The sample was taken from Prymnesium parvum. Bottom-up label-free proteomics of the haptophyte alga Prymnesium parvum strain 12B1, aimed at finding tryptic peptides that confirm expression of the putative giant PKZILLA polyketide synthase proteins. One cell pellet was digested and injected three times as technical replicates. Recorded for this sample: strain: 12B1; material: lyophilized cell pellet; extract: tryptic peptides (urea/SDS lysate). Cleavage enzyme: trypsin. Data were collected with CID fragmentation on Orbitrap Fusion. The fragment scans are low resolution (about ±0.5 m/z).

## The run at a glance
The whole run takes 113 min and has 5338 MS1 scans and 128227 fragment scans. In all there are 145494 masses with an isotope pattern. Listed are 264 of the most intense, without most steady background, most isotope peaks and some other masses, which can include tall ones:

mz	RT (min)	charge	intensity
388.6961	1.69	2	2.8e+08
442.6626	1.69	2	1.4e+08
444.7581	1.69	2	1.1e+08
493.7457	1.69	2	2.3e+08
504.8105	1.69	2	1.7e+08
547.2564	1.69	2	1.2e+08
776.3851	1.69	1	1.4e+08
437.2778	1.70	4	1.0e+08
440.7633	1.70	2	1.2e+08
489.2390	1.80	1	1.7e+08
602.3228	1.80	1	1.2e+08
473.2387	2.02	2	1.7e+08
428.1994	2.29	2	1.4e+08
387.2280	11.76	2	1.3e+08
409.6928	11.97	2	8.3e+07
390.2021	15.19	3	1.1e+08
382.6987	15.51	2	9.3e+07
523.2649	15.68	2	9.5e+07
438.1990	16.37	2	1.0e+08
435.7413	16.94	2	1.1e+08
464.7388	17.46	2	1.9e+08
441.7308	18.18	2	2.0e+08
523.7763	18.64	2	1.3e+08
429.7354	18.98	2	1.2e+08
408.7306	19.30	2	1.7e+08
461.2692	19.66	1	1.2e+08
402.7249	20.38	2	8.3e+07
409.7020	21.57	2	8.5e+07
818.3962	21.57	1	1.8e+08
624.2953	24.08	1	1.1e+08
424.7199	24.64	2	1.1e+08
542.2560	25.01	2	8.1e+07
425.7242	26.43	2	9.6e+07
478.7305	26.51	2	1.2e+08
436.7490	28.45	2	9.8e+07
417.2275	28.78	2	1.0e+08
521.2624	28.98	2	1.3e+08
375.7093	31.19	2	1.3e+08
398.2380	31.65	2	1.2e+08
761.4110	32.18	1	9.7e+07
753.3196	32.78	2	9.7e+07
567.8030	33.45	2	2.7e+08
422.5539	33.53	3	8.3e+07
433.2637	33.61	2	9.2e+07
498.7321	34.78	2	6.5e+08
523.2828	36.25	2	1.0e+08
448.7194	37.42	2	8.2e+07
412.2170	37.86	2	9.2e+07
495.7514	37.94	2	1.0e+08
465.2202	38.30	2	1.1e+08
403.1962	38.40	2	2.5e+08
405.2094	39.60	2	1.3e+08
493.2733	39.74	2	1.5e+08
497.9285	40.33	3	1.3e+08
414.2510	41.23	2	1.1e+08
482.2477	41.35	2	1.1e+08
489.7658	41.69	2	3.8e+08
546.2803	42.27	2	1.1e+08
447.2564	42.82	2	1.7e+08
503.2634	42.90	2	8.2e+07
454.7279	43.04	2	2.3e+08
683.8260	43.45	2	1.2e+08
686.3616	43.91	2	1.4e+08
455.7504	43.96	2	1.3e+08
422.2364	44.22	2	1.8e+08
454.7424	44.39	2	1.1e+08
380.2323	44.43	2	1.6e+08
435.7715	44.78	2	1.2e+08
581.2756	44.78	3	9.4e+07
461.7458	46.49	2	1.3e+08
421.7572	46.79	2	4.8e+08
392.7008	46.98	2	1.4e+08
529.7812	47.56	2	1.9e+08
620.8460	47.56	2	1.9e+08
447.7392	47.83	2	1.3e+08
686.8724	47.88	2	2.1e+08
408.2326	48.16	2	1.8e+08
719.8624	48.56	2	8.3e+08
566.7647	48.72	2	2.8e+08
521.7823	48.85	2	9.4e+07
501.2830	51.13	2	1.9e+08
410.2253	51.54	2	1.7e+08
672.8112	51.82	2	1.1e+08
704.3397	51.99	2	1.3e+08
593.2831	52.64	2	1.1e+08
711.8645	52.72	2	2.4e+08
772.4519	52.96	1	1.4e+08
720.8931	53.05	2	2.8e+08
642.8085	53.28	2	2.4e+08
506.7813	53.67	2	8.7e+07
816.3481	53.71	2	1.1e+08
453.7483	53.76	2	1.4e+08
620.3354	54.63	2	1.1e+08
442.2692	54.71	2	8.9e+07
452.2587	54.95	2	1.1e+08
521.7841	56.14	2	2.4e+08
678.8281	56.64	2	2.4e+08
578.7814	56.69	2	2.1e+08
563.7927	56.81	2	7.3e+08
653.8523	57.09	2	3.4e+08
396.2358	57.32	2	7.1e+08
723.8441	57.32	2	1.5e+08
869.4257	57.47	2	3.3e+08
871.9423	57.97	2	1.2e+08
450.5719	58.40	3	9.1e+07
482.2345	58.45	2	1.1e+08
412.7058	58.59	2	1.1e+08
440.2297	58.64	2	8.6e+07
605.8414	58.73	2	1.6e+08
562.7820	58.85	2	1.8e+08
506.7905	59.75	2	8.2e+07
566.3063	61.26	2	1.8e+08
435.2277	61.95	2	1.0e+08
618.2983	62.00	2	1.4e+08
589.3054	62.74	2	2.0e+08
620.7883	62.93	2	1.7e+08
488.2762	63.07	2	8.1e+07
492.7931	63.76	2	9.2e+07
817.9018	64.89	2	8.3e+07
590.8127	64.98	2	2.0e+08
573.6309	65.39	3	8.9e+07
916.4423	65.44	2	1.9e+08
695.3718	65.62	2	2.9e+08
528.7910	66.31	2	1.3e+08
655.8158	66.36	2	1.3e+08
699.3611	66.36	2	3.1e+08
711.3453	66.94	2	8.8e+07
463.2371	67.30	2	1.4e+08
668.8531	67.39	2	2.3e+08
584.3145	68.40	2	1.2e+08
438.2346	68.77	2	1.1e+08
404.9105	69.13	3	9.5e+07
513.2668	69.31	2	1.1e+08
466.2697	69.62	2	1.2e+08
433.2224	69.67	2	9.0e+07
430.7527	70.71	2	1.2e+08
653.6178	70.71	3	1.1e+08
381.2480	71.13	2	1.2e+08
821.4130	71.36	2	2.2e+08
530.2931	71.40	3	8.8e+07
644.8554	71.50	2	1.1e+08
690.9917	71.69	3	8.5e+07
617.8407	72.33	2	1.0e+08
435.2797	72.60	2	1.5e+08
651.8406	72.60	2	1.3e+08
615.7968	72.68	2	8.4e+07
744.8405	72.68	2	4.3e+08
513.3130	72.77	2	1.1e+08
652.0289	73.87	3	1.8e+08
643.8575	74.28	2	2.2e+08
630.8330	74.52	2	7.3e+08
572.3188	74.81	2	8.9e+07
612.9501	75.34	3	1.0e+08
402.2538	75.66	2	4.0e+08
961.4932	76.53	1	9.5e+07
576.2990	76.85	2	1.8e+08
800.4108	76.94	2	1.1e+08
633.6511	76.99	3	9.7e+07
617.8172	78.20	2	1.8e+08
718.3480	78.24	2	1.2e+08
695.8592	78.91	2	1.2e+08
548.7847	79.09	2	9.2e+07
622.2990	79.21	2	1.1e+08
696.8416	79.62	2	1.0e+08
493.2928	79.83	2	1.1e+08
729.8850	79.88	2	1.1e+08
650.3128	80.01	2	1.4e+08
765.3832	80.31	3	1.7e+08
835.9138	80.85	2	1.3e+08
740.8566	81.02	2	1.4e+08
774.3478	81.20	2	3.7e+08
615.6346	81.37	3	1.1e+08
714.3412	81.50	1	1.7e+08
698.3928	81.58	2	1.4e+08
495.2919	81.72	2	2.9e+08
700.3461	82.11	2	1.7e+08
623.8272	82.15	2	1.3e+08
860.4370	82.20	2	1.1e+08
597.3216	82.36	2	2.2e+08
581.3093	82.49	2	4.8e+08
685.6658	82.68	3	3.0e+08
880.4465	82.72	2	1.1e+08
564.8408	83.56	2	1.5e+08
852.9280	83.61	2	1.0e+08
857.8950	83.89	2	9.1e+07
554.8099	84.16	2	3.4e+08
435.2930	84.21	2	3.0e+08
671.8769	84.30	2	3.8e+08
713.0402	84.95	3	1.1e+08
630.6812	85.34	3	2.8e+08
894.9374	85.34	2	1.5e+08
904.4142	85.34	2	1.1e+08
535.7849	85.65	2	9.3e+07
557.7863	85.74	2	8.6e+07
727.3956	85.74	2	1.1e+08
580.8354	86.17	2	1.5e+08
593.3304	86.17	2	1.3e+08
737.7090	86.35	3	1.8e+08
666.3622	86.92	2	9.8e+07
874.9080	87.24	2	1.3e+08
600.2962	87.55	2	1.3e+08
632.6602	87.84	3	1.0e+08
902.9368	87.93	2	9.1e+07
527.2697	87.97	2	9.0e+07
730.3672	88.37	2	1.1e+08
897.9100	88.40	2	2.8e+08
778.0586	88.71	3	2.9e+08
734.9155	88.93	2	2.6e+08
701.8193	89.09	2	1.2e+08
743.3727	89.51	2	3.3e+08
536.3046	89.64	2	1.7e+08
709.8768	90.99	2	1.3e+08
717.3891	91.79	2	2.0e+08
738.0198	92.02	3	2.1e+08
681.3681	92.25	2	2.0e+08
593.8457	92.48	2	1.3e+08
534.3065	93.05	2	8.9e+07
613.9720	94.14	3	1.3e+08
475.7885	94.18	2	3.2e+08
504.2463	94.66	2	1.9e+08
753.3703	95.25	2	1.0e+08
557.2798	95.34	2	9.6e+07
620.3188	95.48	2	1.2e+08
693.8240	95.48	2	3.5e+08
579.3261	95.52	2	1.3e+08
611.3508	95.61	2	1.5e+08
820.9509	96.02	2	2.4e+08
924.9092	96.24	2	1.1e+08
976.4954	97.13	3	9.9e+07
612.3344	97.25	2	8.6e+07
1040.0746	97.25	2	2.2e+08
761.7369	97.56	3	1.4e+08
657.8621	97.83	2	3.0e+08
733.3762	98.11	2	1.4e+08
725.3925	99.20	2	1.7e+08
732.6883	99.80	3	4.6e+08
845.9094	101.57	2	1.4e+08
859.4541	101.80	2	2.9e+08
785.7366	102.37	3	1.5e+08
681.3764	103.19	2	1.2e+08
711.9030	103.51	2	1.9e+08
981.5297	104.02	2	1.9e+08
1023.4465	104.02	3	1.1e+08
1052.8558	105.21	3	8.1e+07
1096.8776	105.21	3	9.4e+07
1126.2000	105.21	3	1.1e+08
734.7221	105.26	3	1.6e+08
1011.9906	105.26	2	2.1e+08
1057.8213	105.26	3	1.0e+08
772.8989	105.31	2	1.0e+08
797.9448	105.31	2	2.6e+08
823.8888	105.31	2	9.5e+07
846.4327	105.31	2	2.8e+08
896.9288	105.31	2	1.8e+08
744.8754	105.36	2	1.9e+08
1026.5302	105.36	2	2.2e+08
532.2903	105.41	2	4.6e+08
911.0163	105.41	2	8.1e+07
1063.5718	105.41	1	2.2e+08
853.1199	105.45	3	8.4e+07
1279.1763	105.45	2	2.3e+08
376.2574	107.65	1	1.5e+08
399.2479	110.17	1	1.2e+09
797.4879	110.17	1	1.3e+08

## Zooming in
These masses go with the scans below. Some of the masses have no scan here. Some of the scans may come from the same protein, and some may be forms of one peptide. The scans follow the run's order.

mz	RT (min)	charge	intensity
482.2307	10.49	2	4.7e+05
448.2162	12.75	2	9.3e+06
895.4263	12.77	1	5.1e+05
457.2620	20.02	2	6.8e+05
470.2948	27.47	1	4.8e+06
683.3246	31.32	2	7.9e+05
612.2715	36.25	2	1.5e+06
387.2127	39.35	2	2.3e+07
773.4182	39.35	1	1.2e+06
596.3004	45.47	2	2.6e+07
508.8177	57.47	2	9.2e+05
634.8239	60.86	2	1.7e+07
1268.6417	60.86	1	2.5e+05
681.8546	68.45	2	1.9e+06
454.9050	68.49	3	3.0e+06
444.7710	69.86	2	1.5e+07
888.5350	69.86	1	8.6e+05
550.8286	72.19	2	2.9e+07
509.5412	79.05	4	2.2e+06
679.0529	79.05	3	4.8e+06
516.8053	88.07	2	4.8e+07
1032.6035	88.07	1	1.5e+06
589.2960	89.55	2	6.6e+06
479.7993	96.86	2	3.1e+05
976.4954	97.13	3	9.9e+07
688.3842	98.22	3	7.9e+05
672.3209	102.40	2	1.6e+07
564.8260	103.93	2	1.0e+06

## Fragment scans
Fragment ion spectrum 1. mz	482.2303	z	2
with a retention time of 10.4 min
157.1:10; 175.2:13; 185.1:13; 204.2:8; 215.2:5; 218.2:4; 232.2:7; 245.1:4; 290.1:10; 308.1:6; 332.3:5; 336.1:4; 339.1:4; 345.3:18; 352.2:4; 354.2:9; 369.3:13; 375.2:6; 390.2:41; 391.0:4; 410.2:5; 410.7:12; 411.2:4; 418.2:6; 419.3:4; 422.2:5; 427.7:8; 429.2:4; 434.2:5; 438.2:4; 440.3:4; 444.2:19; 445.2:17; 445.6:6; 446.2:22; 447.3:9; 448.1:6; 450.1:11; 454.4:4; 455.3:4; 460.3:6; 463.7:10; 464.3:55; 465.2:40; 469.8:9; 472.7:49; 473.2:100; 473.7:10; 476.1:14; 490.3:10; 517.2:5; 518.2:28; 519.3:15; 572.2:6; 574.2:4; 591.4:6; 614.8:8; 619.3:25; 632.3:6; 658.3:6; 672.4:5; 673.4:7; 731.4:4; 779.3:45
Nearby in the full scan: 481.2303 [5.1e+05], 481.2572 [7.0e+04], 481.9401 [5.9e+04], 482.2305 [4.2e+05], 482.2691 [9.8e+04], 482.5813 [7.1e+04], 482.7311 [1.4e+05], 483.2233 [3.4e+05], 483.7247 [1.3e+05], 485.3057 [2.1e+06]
Matched peaks: a2 at 157.1, b2 at 185.1, y2 at 204.2, y3 at 332.3, b3 at 345.3, y7++ at 390.2, a4 at 418.2, y4-NH3 at 444.2, b4 at 446.2, b4 13C at 447.3, precursor-H2O++ at 473.2, y5 at 518.2, y6 at 619.3, b6 at 632.3, y7 at 779.3
Plausible peptides:
1) ALC(cam)TGEQGK (confidence 98%)
Protein: PPIase cyclophilin-type domain-containing protein (AB1Y20_005390, A0AB34J6D4)

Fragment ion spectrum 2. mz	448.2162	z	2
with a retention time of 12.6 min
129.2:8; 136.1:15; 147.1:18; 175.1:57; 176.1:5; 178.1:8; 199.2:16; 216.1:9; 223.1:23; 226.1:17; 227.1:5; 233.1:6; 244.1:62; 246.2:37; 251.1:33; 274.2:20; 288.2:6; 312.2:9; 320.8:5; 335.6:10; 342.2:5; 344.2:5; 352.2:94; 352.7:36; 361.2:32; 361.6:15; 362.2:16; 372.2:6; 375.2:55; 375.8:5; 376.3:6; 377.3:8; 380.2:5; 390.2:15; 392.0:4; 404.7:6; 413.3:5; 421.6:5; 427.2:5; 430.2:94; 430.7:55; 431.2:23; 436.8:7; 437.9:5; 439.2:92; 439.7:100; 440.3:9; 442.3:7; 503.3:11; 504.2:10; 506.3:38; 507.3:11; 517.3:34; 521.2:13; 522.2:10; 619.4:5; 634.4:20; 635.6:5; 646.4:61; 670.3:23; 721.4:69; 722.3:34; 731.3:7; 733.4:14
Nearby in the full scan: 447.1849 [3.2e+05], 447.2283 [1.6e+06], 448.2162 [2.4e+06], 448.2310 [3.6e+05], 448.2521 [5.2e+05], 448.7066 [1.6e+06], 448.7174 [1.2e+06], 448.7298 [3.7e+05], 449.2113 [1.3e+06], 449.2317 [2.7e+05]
Matched peaks: a2 at 147.1, y1 or b2 at 175.1, b3-H2O at 244.1, y2 at 274.2, y6++ at 361.2, b4-H2O at 372.2, y3 at 375.2, b4 at 390.2, y7++ at 404.7, precursor-H2O++ at 439.2, b5-H2O at 503.3, y4 at 506.3, y4 13C at 507.3, b5 at 521.2, y5 at 634.4, y5 13C at 635.6, y6 at 721.4, y6 13C at 722.3
Plausible peptides:
1) SSSQMTVR (confidence 99%)
Protein: Pyruvate dehydrogenase E1 component subunit beta (AB1Y20_019886, A0AB34JWF9)

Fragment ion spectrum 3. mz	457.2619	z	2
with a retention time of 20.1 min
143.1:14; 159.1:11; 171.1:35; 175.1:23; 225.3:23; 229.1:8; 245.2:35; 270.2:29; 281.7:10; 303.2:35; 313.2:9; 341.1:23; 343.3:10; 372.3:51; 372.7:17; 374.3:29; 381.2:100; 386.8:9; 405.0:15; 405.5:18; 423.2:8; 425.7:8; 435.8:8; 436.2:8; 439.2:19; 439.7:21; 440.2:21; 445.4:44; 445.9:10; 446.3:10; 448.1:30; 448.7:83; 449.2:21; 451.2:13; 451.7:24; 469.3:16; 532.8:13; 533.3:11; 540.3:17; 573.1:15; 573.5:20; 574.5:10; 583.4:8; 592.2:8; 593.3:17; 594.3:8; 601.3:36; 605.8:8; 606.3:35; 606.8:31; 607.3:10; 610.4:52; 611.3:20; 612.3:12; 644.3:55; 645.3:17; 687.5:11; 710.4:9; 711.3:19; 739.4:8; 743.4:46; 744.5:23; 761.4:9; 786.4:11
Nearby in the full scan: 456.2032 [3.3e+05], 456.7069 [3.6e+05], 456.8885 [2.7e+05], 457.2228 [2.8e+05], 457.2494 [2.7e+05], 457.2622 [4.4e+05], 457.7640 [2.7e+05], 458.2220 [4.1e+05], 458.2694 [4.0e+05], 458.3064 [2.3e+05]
Matched peaks: a2 at 143.1, b2 at 171.1, y1 at 175.1, y2-NH3 at 229.1, b3 at 270.2, y3 at 303.2, a4 at 313.2, b4 at 341.1, y8++ at 372.3, y4 at 374.3, y5 at 445.4, precursor-H2O++ at 448.7, b5-H2O at 451.2, b5 at 469.3, b6 at 540.3, b7-H2O at 593.3, b7-H2O 13C at 594.3, y7 at 644.3, y7 13C at 645.3, b9 at 739.4, y8 at 743.4, y8 13C at 744.5
Plausible peptides:
1) VAVAQAAGAR (confidence 99%)
Protein: PA domain-containing protein (AB1Y20_013609, A0AB34IG98)

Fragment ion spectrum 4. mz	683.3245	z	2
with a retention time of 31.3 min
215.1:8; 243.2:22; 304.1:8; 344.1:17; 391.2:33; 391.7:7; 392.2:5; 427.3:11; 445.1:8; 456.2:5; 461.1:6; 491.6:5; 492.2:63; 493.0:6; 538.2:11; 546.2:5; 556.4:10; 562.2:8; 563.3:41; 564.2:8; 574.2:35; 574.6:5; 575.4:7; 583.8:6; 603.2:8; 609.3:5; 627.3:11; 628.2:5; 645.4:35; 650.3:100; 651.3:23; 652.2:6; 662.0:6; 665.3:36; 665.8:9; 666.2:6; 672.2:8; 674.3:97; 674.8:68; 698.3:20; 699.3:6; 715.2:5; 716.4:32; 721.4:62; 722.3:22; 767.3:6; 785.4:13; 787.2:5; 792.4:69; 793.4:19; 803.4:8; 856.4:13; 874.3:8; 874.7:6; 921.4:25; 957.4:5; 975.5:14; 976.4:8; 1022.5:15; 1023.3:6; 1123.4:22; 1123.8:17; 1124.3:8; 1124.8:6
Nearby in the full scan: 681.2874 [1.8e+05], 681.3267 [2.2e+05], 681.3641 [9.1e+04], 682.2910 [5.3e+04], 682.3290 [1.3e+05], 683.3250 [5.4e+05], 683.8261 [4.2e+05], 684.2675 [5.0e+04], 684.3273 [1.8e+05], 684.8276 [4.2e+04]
Matched peaks: a2 at 215.1, b2 at 243.2, y2 at 304.1, b3 at 344.1, y3 at 391.2, b4-H2O at 427.3, y4 at 492.2, b5-H2O at 556.4, y11++ at 562.2, y5 at 563.3, y5 13C at 564.2, b5 at 574.2, b6-H2O at 627.3, b6-H2O 13C at 628.2, b6 at 645.4, y6 at 650.3, y6 13C at 651.3, precursor-H2O++ at 674.3, b7-H2O at 698.3, b7 at 716.4, y7 at 721.4, y7 13C at 722.3, b8-H2O at 785.4, y8 at 792.4, y8 13C at 793.4, b8 at 803.4, b9-H2O at 856.4, b9 at 874.3, y9 at 921.4, b10-H2O at 957.4, b10 at 975.5, b10 13C at 976.4, y10 at 1022.5, y10 13C at 1023.3, y11 at 1123.4
Plausible peptides:
1) LETTEAASATSER (confidence 99%)
Protein: K Homology domain-containing protein (AB1Y20_000728, A0AB34K9X7)

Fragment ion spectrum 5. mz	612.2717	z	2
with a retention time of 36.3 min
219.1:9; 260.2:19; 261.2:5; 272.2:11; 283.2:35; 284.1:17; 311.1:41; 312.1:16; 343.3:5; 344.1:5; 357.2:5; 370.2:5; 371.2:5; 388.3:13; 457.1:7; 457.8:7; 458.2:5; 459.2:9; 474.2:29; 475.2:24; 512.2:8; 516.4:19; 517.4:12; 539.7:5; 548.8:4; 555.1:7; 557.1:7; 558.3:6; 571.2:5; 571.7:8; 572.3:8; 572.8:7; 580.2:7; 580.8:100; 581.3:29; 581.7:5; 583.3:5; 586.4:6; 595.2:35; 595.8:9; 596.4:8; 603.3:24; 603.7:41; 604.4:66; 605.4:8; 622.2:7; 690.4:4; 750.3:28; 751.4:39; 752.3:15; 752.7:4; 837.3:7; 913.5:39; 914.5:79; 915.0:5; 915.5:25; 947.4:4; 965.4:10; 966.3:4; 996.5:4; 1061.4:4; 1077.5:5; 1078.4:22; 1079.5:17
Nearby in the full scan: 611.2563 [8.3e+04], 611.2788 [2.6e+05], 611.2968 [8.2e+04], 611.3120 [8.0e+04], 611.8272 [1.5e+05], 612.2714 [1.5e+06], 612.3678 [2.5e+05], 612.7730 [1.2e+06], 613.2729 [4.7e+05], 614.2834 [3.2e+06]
Matched peaks: y2 at 260.2, a2 at 283.2, b2 at 311.1, y3-H2O at 370.2, y3-NH3 at 371.2, y3 at 388.3, y4 at 459.2, b3 at 474.2, y5 at 516.4, y6-NH3 at 586.4, precursor-H2O++ at 603.7, b5-H2O at 690.4, y7 at 750.3, y8 at 913.5, b8-NH3 at 947.4, b9 at 1077.5
Plausible peptides:
1) M(ox)YYM(ox)SGAQIK (confidence 99%)
Protein: Pyruvate dehydrogenase E1 component subunit beta (AB1Y20_019886, A0AB34JWF9)

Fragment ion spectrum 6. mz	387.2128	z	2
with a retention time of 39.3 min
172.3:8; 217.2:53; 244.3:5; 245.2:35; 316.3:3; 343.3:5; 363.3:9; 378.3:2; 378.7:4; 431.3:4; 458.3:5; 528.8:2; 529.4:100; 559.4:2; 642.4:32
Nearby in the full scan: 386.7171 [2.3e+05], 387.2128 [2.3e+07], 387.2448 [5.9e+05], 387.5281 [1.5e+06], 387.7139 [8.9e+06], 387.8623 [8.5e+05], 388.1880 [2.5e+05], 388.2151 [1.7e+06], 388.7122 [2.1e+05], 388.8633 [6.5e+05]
Matched peaks: a2 at 217.2, y2 at 244.3, b2 at 245.2, b3 at 316.3, y3 at 343.3, precursor-H2O++ at 378.3, b4 at 431.3, y4 at 458.3, y5 at 529.4, y6 at 642.4
Plausible peptides:
1) MLADVPK (confidence 99%)
Protein: 40S ribosomal protein S25 (AB1Y20_011344, A0AB34IMA9)

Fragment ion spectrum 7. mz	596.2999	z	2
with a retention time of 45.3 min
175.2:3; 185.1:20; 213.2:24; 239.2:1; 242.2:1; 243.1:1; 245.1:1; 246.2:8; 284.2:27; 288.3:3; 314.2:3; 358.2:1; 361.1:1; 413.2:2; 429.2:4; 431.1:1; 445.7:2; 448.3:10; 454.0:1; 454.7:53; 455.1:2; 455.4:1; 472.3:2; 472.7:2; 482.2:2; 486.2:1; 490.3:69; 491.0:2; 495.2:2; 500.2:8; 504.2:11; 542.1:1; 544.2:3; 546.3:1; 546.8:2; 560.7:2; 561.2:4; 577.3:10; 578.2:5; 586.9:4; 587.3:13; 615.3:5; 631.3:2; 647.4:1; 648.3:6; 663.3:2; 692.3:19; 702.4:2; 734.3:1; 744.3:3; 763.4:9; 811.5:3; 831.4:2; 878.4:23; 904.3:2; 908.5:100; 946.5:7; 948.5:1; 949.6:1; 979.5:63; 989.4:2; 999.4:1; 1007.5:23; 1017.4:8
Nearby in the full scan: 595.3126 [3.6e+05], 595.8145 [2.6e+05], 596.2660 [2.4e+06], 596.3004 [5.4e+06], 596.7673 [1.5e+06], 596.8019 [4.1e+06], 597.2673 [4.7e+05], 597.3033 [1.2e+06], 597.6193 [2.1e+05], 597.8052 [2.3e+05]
Matched peaks: y1 at 175.2, a2 at 185.1, b2 at 213.2, y2 at 246.2, b3 at 284.2, y8++ at 454.7, y4-H2O at 472.3, y4 at 490.3, y10++ at 546.8, y5 at 561.2, precursor-H2O++ at 587.3, y6 at 648.3, y7 at 811.5, y8 at 908.5, b9 at 946.5, y9 at 979.5, b10 at 1017.4
Plausible peptides:
1) VIAPYSAEDAR (confidence 99%)
Protein: Pyruvate dehydrogenase E1 component subunit beta (AB1Y20_019886, A0AB34JWF9)

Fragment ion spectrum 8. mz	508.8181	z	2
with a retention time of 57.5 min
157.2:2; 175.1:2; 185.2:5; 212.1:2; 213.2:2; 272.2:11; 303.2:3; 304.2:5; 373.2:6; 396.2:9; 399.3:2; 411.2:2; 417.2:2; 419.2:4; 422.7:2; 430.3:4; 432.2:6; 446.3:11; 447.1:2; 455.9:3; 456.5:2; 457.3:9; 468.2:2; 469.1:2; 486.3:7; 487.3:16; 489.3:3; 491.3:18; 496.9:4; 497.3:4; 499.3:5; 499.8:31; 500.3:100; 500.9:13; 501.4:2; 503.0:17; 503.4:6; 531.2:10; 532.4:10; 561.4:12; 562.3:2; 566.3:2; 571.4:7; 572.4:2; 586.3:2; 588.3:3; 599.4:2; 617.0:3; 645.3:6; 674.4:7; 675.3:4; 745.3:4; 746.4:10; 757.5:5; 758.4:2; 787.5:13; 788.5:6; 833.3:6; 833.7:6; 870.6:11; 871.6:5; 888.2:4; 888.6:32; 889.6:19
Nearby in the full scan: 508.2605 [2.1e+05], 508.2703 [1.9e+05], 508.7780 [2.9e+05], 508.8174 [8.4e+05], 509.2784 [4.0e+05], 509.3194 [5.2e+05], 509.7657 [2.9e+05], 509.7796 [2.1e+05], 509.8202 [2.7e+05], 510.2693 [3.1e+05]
Matched peaks: b2-H2O at 212.1, b2-NH3 at 213.2, y5-H2O++ at 272.2, y4 at 446.3, y4 13C at 447.1, b4 at 456.5, precursor-H2O++ at 500.3, y5 at 561.4, y5 13C at 562.3, b5 at 571.4, b5 13C at 572.4, y6 at 674.4, y6 13C at 675.3, b7 at 757.5, b7 13C at 758.4, y7 at 787.5, y7 13C at 788.5, b8 at 870.6, y8 at 888.6, y8 13C at 889.6
Plausible peptides:
1) KTIIDSVIK (confidence 99%)
Protein: Pyruvate dehydrogenase E1 component subunit beta (AB1Y20_019886, A0AB34JWF9)

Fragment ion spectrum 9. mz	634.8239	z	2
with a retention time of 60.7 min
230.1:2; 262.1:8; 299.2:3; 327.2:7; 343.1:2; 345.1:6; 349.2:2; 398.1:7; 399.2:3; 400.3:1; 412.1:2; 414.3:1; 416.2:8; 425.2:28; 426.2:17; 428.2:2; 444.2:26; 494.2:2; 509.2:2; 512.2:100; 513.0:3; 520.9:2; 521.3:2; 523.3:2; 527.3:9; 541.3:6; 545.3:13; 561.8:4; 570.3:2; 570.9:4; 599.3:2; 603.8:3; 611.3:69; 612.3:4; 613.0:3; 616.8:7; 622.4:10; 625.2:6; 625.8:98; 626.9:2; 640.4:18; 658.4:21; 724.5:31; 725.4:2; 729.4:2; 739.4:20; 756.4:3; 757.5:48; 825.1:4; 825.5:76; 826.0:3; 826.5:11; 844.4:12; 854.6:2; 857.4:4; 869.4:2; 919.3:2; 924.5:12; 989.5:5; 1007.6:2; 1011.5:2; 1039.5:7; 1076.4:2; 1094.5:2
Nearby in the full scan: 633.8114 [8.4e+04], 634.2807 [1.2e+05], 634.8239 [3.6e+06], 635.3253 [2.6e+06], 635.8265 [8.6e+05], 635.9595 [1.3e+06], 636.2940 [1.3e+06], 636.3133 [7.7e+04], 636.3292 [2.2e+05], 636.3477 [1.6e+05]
Matched peaks: b3 at 230.1, y2 at 262.1, b4-H2O at 327.2, b4 at 345.1, a5 at 416.2, y3 at 425.2, b5 at 444.2, y4-H2O at 494.2, y4 at 512.2, b6-H2O at 527.3, b6 at 545.3, y10-H2O++ at 561.8, y10++ at 570.9, y11++ at 599.3, y5 at 611.3, y5 13C at 612.3, precursor-H2O++ at 625.8, b7-H2O at 640.4, b7 at 658.4, y6 at 724.5, y6 13C at 725.4, a8 at 729.4, b8-H2O at 739.4, b8 at 757.5, y7 at 825.5, b9 at 844.4, y8 at 924.5, b10-H2O at 989.5, y9 at 1039.5, b11 at 1094.5
Plausible peptides:
1) AGTDVTLVSYSR (confidence 99%)
Protein: Pyruvate dehydrogenase E1 component subunit beta (AB1Y20_019886, A0AB34JWF9)

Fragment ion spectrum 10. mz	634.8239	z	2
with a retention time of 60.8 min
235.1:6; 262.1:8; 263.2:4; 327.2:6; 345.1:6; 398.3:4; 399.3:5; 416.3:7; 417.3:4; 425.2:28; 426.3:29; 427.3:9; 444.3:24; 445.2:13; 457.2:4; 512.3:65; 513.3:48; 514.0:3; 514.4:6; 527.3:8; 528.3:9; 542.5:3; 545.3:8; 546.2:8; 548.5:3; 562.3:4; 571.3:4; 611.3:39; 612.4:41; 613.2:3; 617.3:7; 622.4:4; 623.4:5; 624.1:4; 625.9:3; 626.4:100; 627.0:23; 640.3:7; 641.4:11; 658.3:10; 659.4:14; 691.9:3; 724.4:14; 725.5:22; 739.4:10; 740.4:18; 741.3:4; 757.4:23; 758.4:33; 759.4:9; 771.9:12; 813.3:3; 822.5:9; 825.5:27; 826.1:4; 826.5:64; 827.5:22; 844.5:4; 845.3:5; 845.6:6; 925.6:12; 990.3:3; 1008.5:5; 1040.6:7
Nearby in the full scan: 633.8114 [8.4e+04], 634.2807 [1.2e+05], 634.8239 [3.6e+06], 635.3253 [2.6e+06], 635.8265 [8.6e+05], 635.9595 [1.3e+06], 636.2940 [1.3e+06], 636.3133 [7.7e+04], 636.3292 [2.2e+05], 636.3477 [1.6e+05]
The same precursor as scan 9 and at about the same time. Shared peaks include that scan's b8, b9, y2, y3, y4, y5, y6 and y7.
Matched peaks: y2 at 262.1, b4-H2O at 327.2, b4 at 345.1, a5 at 416.3, y3 at 425.2, b5-H2O at 426.3, b5-H2O 13C at 427.3, b5 at 444.3, y4 at 512.3, b6-H2O at 527.3, b6 at 545.3, y5 at 611.3, precursor-H2O++ at 625.9, b7-H2O at 640.3, b7 at 658.3, y6 at 724.4, b8-H2O at 739.4, b8 at 757.4, y7 at 825.5, b9-H2O at 826.5, b9-H2O 13C at 827.5, b9 at 844.5
Plausible peptides:
1) AGTDVTLVSYSR (confidence 99%)
Protein: Pyruvate dehydrogenase E1 component subunit beta (AB1Y20_019886, A0AB34JWF9)

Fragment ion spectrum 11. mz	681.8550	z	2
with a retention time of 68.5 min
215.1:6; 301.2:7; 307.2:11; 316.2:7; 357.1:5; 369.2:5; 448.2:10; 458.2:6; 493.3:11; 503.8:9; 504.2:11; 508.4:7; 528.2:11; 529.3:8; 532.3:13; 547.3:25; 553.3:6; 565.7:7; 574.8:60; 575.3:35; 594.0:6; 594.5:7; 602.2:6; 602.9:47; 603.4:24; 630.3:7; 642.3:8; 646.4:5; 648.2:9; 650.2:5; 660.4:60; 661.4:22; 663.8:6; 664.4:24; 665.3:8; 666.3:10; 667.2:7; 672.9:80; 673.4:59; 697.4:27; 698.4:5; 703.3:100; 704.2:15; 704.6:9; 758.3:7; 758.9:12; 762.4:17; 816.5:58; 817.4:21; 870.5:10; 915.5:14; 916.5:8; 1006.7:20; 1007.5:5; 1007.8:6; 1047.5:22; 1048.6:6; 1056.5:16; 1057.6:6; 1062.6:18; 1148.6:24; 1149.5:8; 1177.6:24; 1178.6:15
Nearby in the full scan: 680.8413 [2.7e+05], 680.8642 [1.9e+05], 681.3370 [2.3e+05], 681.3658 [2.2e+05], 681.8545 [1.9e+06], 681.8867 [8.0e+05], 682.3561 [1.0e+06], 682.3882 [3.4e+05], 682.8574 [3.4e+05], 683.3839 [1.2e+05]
Matched peaks: b3 at 301.2, y2 at 307.2, b4 at 448.2, y8++ at 458.2, y4 at 493.3, b5 at 547.3, b6-H2O at 642.3, b6 at 660.4, b6 13C at 661.4, precursor-H2O++ at 672.9, y6 at 703.3, y6 13C at 704.2, y7 at 816.5, y7 13C at 817.4, b8 at 870.5, y8 at 915.5, y8 13C at 916.5, b10 at 1056.5, b10 13C at 1057.6, y9 at 1062.6, y10 at 1177.6, y10 13C at 1178.6
Plausible peptides:
1) GKDFVLPIGEC(cam)K (confidence 99%)
Protein: Pyruvate dehydrogenase E1 component subunit beta (AB1Y20_019886, A0AB34JWF9)

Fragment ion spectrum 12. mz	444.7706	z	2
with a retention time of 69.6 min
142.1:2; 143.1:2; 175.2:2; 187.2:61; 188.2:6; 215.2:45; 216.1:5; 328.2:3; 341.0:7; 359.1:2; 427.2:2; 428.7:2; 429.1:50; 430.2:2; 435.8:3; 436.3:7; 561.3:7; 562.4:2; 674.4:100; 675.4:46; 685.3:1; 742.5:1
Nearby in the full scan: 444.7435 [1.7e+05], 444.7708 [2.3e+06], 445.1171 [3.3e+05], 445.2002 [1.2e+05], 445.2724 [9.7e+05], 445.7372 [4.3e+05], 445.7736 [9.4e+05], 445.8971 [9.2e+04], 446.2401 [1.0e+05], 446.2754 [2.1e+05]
Compared with scan 8, this peptide measures about 128.10 Da lighter. Recurring here: scan 8's y5 and y6. Moved by the same mass: that scan's b4 to 328.2 (b3 here), b8 to 742.5 (b7 here).
Matched peaks: a2 at 187.2, b2 at 215.2, b3 at 328.2, precursor-H2O++ at 435.8, y5 at 561.3, y5 13C at 562.4, y6 at 674.4, y6 13C at 675.4, b7 at 742.5
Plausible peptides:
1) TIIDSVIK (confidence 95%)
Protein: Pyruvate dehydrogenase E1 component subunit beta (AB1Y20_019886, A0AB34JWF9)

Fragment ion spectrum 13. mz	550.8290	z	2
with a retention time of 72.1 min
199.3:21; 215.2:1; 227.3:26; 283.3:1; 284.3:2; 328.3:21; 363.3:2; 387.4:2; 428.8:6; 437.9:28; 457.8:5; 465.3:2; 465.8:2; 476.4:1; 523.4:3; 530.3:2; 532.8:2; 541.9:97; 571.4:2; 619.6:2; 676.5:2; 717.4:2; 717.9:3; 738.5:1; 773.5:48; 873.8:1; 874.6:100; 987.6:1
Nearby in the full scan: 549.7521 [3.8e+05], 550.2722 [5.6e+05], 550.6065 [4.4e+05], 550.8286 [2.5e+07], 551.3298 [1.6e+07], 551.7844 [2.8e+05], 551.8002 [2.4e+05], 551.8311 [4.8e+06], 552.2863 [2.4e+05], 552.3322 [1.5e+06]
Matched peaks: a2 at 199.3, b2 at 227.3, b3 at 328.3, y3 at 363.3, y8-H2O++ at 428.8, y8++ at 437.9, y4 at 476.4, precursor-H2O++ at 541.9, b7 at 738.5, y7 at 773.5, y8 at 874.6
Plausible peptides:
1) LITPSIISEK (confidence 99%)
Protein: 40S ribosomal protein S25 (AB1Y20_011344, A0AB34IMA9)

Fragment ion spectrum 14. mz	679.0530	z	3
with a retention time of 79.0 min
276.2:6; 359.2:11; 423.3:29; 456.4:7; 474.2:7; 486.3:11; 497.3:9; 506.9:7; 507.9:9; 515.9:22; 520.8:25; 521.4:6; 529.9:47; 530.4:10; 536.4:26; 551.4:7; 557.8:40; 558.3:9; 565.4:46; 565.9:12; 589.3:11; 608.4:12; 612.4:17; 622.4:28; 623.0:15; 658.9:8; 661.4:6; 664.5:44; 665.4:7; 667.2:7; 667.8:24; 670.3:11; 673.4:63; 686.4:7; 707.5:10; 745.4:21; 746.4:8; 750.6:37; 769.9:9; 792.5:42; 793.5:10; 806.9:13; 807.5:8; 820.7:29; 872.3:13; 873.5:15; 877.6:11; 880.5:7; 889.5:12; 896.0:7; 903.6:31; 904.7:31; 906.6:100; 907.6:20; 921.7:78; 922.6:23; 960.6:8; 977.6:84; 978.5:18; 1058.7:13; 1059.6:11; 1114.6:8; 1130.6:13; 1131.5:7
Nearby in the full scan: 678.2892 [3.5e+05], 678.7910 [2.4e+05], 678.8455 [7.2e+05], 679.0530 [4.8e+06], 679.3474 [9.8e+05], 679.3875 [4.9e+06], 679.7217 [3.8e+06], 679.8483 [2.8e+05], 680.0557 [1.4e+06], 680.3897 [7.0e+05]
Matched peaks: y2 at 276.2, y3 at 423.3, b4 at 497.3, b9++ at 529.9, y4 at 536.4, y9++ at 557.8, b10++ at 565.4, y10++ at 608.4, b11++ at 622.4, y5 at 664.5, y5 13C at 665.4, precursor-H2O+++ at 673.4, b12++ at 686.4, b6 at 707.5, b13++ at 750.6, y13++ at 769.9, y6 at 792.5, y6 13C at 793.5, b14++ at 806.9, b7 at 820.7, b15++ at 880.5, b8-H2O at 903.6, y7 at 906.6, y7 13C at 907.6, b8 at 921.7, b8 13C at 922.6, y8-NH3 at 960.6, y8 at 977.6, y8 13C at 978.5, b9 at 1058.7, y9 at 1114.6
Plausible peptides:
1) NLIRPILTHANQQIFTR (confidence 99%)
Protein: 40S ribosomal protein S25 (AB1Y20_011344, A0AB34IMA9)

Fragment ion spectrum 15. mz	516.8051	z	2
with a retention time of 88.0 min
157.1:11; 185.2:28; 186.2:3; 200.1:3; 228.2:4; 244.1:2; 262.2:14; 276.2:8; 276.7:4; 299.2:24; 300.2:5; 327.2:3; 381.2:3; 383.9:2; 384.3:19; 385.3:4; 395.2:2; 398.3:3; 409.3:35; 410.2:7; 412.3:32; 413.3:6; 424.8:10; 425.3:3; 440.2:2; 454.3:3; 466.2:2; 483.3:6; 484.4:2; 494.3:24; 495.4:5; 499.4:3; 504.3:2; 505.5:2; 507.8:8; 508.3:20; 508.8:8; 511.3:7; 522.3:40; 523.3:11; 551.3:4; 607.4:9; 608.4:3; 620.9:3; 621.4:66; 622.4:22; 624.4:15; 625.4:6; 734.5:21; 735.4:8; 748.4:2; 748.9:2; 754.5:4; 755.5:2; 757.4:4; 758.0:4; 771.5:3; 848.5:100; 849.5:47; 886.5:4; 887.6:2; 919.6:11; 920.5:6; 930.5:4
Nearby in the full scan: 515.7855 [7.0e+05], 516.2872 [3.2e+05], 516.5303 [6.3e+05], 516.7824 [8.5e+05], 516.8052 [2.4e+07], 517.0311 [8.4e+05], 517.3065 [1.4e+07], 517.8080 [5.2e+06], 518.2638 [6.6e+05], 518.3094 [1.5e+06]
Matched peaks: a2 at 157.1, b2 at 185.2, y2-H2O at 244.1, y2 at 262.2, b3 at 299.2, a4 at 384.3, b4-NH3 at 395.2, y3 at 409.3, y3 13C at 410.2, b4 at 412.3, b4 13C at 413.3, y7++ at 424.8, a5 at 483.3, b5-NH3 at 494.3, b5-NH3 13C at 495.4, y4-H2O at 504.3, precursor-H2O++ at 507.8, b5 at 511.3, y4 at 522.3, y4 13C at 523.3, b6-NH3 at 607.4, b6-NH3 13C at 608.4, y5 at 621.4, y5 13C at 622.4, b6 at 624.4, b6 13C at 625.4, y6 at 734.5, y6 13C at 735.4, b7-NH3 at 754.5, b7-NH3 13C at 755.5, b7 at 771.5, y7 at 848.5, y7 13C at 849.5, b8 at 886.5, b8 13C at 887.6, y8 at 919.6, y8 13C at 920.5
Plausible peptides:
1) LANLVLFDK (confidence 99%)
Protein: 40S ribosomal protein S25 (AB1Y20_011344, A0AB34IMA9)

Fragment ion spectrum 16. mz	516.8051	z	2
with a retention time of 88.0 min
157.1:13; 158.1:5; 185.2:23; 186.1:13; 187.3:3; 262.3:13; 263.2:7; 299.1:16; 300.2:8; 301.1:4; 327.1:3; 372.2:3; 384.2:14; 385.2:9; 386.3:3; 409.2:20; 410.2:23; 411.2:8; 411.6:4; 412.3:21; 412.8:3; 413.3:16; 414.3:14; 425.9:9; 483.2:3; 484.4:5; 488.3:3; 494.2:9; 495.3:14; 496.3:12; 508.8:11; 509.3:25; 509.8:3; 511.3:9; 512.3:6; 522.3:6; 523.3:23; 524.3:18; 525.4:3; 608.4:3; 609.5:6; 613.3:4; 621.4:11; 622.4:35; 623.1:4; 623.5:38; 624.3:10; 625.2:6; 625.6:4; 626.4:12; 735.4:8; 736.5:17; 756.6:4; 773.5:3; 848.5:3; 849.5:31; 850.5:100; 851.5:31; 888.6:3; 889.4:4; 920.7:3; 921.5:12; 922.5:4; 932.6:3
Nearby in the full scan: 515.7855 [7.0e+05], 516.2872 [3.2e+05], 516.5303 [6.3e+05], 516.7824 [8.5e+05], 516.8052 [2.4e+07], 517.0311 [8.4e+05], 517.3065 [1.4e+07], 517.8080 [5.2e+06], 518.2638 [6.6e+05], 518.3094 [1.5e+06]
The same precursor as scan 15 and at about the same time. The peaks in common include that scan's b2, b3, b4, b5, y3, y4, y5 and y7.
Matched peaks: a2 at 157.1, b2 at 185.2, b3 at 299.1, a4 at 384.2, y3 at 409.2, b4 at 412.3, b5 at 511.3, y4 at 522.3, y5 at 621.4, y7 at 848.5
Plausible peptides:
1) LANLVLFDK (confidence 99%)
Protein: 40S ribosomal protein S25 (AB1Y20_011344, A0AB34IMA9)

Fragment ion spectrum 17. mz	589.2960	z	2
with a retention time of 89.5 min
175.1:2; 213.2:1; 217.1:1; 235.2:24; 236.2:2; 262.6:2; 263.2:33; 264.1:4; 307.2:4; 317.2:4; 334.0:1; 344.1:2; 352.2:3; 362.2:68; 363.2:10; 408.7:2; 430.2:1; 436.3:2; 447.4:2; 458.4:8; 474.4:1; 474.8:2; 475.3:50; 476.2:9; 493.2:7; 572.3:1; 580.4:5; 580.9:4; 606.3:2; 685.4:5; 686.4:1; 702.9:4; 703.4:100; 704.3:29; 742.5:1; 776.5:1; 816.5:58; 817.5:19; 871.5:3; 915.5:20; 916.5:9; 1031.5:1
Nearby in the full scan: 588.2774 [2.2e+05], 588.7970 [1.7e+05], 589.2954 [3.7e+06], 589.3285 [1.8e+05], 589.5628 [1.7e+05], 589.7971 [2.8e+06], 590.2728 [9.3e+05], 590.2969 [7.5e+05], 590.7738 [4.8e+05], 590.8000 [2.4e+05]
Against scan 11, the neutral mass is about 185.12 Da lighter. The peaks in common include that scan's y2, y4, y6, y7, y8 and y8++. Moved by the same mass: that scan's b4 to 263.2 (b2 here), b5 to 362.2 (b3 here), b6 to 475.3 (b4 here), b10 to 871.5 (b8 here).
Matched peaks: a2 at 235.2, b2 at 263.2, y2 at 307.2, y6++ at 352.2, b3 at 362.2, b3 13C at 363.2, y8++ at 458.4, b4 at 475.3, y4 at 493.2, precursor-H2O++ at 580.4, y6 at 703.4, y6 13C at 704.3, b7 at 742.5, y7 at 816.5, y7 13C at 817.5, b8 at 871.5, y8 at 915.5, y8 13C at 916.5, b9 at 1031.5
Plausible peptides:
1) DFVLPIGEC(cam)K (confidence 99%)
Protein: Pyruvate dehydrogenase E1 component subunit beta (AB1Y20_019886, A0AB34JWF9)

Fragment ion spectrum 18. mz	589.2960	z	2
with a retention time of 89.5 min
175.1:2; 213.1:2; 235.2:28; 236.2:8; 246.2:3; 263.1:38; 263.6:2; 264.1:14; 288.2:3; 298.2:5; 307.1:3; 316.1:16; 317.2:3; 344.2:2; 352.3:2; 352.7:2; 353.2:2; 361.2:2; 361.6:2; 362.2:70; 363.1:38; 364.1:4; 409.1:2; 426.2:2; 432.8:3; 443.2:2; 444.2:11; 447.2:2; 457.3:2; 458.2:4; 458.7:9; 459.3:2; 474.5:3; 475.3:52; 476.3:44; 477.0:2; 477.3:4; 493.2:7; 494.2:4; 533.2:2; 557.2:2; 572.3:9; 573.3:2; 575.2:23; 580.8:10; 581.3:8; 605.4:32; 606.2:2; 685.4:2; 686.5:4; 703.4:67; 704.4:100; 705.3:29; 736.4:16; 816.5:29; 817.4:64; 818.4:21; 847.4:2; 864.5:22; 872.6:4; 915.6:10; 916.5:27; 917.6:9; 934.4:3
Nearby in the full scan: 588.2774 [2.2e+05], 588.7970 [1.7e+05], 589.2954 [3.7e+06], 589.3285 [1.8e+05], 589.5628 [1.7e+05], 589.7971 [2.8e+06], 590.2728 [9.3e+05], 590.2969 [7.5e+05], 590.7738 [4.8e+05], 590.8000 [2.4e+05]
Same precursor as scan 17 and at about the same time. Shared peaks include scan 17's b3, b4, y2, y4, y6, y6++, y7 and y8.
Matched peaks: a2 at 235.2, b2 at 263.1, y2 at 307.1, y6++ at 352.3, b3 at 362.2, b4 at 475.3, y4 at 493.2, b5 at 572.3, b5 13C at 573.3, y6-NH3 at 686.5, y6 at 703.4, y7 at 816.5, y8 at 915.6
Plausible peptides:
1) DFVLPIGEC(cam)K (confidence 99%)
Protein: Pyruvate dehydrogenase E1 component subunit beta (AB1Y20_019886, A0AB34JWF9)

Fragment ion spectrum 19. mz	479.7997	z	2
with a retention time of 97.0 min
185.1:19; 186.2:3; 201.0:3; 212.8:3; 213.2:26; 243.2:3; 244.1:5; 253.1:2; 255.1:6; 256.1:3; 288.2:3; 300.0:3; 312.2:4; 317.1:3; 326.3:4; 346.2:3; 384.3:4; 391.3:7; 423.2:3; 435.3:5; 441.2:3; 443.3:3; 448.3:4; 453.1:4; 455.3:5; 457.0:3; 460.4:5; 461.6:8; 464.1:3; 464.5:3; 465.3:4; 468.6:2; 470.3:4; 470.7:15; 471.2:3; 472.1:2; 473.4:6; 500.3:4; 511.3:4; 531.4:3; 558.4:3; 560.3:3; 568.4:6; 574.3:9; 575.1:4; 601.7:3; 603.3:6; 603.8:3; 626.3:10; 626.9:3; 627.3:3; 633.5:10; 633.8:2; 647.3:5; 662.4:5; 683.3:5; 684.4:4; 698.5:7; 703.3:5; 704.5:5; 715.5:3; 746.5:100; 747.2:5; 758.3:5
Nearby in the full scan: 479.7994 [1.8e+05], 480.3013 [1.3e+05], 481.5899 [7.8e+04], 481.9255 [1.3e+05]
Matched peaks: a2 at 185.1, b2 at 213.2, y2 at 244.1, b3 at 326.3, y3 at 391.3, b4 at 455.3, precursor-H2O++ at 470.7, b5 at 568.4, y5 at 633.5, b6 at 715.5, y6 at 746.5
Plausible peptides:
1) LVLELFPK (confidence 99%)
Protein: PPIase cyclophilin-type domain-containing protein (AB1Y20_005390, A0AB34J6D4)

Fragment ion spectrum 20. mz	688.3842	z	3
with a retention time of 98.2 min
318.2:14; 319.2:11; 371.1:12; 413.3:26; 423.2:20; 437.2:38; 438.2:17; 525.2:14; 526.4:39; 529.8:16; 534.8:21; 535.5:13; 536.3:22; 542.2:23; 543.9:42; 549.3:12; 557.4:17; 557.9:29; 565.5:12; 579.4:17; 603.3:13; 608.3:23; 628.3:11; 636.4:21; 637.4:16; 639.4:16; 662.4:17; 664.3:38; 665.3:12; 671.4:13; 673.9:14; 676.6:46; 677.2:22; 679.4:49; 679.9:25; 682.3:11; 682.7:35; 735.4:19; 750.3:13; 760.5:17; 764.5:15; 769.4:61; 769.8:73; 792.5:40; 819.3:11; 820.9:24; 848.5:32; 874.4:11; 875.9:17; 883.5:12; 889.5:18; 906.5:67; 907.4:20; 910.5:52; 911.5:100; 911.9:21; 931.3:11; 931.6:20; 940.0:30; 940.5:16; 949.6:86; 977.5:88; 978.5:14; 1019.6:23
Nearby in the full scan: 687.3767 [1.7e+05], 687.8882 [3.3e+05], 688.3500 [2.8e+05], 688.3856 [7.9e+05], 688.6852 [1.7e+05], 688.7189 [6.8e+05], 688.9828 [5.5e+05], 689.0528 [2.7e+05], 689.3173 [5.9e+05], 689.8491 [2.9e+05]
Against scan 14, the neutral mass is about 27.99 Da heavier. The peaks in common include scan 14's y4, y5, y6, y7, y8, y9++, y10++ and y13++. Shifted by that mass, divided by the ion's charge: that scan's b4 to 525.2, b6 to 735.4, b7 to 848.5, b8 to 949.6, b9++ to 543.9.
Matched peaks: y3 at 423.2, b4 at 525.2, y4 at 536.3, b9++ at 543.9, y9++ at 557.9, b10++ at 579.4, y10++ at 608.3, b11++ at 636.4, y5 at 664.3, y5 13C at 665.3, precursor-H2O+++ at 682.7, b6 at 735.4, b13++ at 764.5, y13++ at 769.8, y6 at 792.5, b14++ at 820.9, b7 at 848.5, y7 at 906.5, y7 13C at 907.4, b8 at 949.6, y8 at 977.5, y8 13C at 978.5
Plausible peptides:
1) (fo)-NLIRPILTHANQQIFTR (confidence 70%)
2) anything else (confidence 30%)
Protein: 40S ribosomal protein S25 (AB1Y20_011344, A0AB34IMA9), if the peptide is right

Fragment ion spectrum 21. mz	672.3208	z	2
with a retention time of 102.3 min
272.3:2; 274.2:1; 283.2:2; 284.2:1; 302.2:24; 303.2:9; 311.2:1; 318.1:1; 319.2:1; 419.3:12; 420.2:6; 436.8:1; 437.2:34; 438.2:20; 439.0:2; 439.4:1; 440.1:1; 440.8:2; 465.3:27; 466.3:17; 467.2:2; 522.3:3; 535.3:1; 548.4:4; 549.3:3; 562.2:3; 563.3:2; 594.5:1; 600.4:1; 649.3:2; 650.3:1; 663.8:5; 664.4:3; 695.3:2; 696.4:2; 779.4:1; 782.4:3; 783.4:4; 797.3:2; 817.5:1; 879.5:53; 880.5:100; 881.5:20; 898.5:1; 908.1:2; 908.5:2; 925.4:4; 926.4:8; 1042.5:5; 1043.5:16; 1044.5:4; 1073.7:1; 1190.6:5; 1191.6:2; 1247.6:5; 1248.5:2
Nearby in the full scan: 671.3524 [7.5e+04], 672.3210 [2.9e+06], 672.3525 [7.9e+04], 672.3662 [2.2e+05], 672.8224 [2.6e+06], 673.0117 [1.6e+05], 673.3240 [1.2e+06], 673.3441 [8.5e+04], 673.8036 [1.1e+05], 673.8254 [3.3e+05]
Matched peaks: b3 at 302.2, y3 at 419.3, a4 at 437.2, b4 at 465.3, y4 at 548.4, b5 at 562.2, y5 at 695.3, y6 at 782.4, y7 at 879.5, b8 at 925.4, y8 at 1042.5
Plausible peptides:
1) PGFYPSFEPFR (confidence 99%)
Protein: Chloroplast light harvesting protein (AB1Y20_004075, A0AB34J8U7)

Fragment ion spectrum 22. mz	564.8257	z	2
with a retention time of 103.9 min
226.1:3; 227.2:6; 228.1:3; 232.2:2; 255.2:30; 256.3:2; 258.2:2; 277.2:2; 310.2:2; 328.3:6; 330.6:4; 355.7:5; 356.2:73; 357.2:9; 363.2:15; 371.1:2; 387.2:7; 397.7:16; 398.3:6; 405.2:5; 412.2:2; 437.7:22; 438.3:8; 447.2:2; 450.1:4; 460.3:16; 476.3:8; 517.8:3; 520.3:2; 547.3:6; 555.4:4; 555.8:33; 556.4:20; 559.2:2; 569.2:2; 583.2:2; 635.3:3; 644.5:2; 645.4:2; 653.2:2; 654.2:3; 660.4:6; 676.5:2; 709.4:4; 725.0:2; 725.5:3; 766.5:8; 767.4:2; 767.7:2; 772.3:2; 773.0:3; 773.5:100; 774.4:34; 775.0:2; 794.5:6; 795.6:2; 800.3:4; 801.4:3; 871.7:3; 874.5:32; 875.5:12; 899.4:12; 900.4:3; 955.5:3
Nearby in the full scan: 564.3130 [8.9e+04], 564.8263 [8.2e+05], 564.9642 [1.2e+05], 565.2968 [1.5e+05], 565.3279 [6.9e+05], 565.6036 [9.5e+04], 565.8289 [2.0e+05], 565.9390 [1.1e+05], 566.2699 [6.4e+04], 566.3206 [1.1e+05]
Compared with scan 13, the neutral mass is about 27.99 Da heavier. The peaks in common include that scan's y3, y4, y7, y8 and y8++. Moved by the same mass: that scan's b2 to 255.2, b3 to 356.2, b7 to 766.5.
Matched peaks: a2 at 227.2, b2 at 255.2, y2-H2O at 258.2, a3 at 328.3, b3 at 356.2, b3 13C at 357.2, y3 at 363.2, y7++ at 387.2, y8++ at 437.7, y4 at 476.3, precursor-H2O++ at 555.8, b6-H2O at 635.3, y6 at 676.5, b7 at 766.5, b7 13C at 767.4, y7 at 773.5, y7 13C at 774.4, y8 at 874.5, y8 13C at 875.5
Plausible peptides:
1) (fo)-LITPSIISEK (confidence 90%)
Protein: 40S ribosomal protein S25 (AB1Y20_011344, A0AB34IMA9)

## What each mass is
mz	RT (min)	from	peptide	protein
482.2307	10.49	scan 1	ALC(cam)TGEQGK	PPIase cyclophilin-type domain-containing protein (A0AB34J6D4)
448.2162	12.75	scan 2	SSSQMTVR	Pyruvate dehydrogenase E1 component subunit beta (A0AB34JWF9)
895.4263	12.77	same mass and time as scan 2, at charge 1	SSSQMTVR	Pyruvate dehydrogenase E1 component subunit beta (A0AB34JWF9)
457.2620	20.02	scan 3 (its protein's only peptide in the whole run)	VAVAQAAGAR	PA domain-containing protein (A0AB34IG98) (rests on one peptide)
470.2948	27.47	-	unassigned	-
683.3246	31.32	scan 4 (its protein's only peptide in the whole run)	LETTEAASATSER	K Homology domain-containing protein (A0AB34K9X7) (rests on one peptide)
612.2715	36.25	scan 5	M(ox)YYM(ox)SGAQIK	Pyruvate dehydrogenase E1 component subunit beta (A0AB34JWF9)
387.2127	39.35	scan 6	MLADVPK	40S ribosomal protein S25 (A0AB34IMA9)
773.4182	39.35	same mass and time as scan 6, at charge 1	MLADVPK	40S ribosomal protein S25 (A0AB34IMA9)
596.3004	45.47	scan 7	VIAPYSAEDAR	Pyruvate dehydrogenase E1 component subunit beta (A0AB34JWF9)
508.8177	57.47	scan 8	KTIIDSVIK	Pyruvate dehydrogenase E1 component subunit beta (A0AB34JWF9)
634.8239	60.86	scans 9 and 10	AGTDVTLVSYSR	Pyruvate dehydrogenase E1 component subunit beta (A0AB34JWF9)
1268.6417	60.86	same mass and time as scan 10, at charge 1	AGTDVTLVSYSR	Pyruvate dehydrogenase E1 component subunit beta (A0AB34JWF9)
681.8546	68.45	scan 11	GKDFVLPIGEC(cam)K	Pyruvate dehydrogenase E1 component subunit beta (A0AB34JWF9)
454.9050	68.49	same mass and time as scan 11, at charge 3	GKDFVLPIGEC(cam)K	Pyruvate dehydrogenase E1 component subunit beta (A0AB34JWF9)
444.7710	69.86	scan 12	TIIDSVIK	Pyruvate dehydrogenase E1 component subunit beta (A0AB34JWF9)
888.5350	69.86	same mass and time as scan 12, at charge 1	TIIDSVIK	Pyruvate dehydrogenase E1 component subunit beta (A0AB34JWF9)
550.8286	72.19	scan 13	LITPSIISEK	40S ribosomal protein S25 (A0AB34IMA9)
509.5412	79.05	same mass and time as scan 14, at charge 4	NLIRPILTHANQQIFTR	40S ribosomal protein S25 (A0AB34IMA9)
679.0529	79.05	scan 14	NLIRPILTHANQQIFTR	40S ribosomal protein S25 (A0AB34IMA9)
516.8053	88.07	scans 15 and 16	LANLVLFDK	40S ribosomal protein S25 (A0AB34IMA9)
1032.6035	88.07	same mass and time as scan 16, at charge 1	LANLVLFDK	40S ribosomal protein S25 (A0AB34IMA9)
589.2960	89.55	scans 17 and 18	DFVLPIGEC(cam)K	Pyruvate dehydrogenase E1 component subunit beta (A0AB34JWF9)
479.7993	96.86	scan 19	LVLELFPK	PPIase cyclophilin-type domain-containing protein (A0AB34J6D4)
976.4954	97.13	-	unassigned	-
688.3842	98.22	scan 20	(fo)-NLIRPILTHANQQIFTR (uncertain)	40S ribosomal protein S25 (A0AB34IMA9), if the peptide is right
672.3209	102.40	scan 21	PGFYPSFEPFR	Chloroplast light harvesting protein (A0AB34J8U7)
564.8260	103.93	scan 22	(fo)-LITPSIISEK	40S ribosomal protein S25 (A0AB34IMA9)

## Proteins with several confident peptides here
- Scans 1 and 19: 2 peptides of PPIase cyclophilin-type domain-containing protein (AB1Y20_005390, A0AB34J6D4). These scans cover residues 140-147 and 158-166 of its 386 residues.
- Scans 2, 5, 7, 8, 9, 10, 11, 12, 17 and 18: 8 peptides of Pyruvate dehydrogenase E1 component subunit beta (AB1Y20_019886, A0AB34JWF9). These scans cover residues 25-32, 126-135, 170-180, 214-225, 229-240 and 273-281 of its 357 residues.
- Scans 6, 13, 14, 15, 16 and 22: 4 peptides of 40S ribosomal protein S25 (AB1Y20_011344, A0AB34IMA9). These scans cover residues 68-76, 82-88, 91-100 and 119-135 of its 139 residues. Scan 20 may belong here too.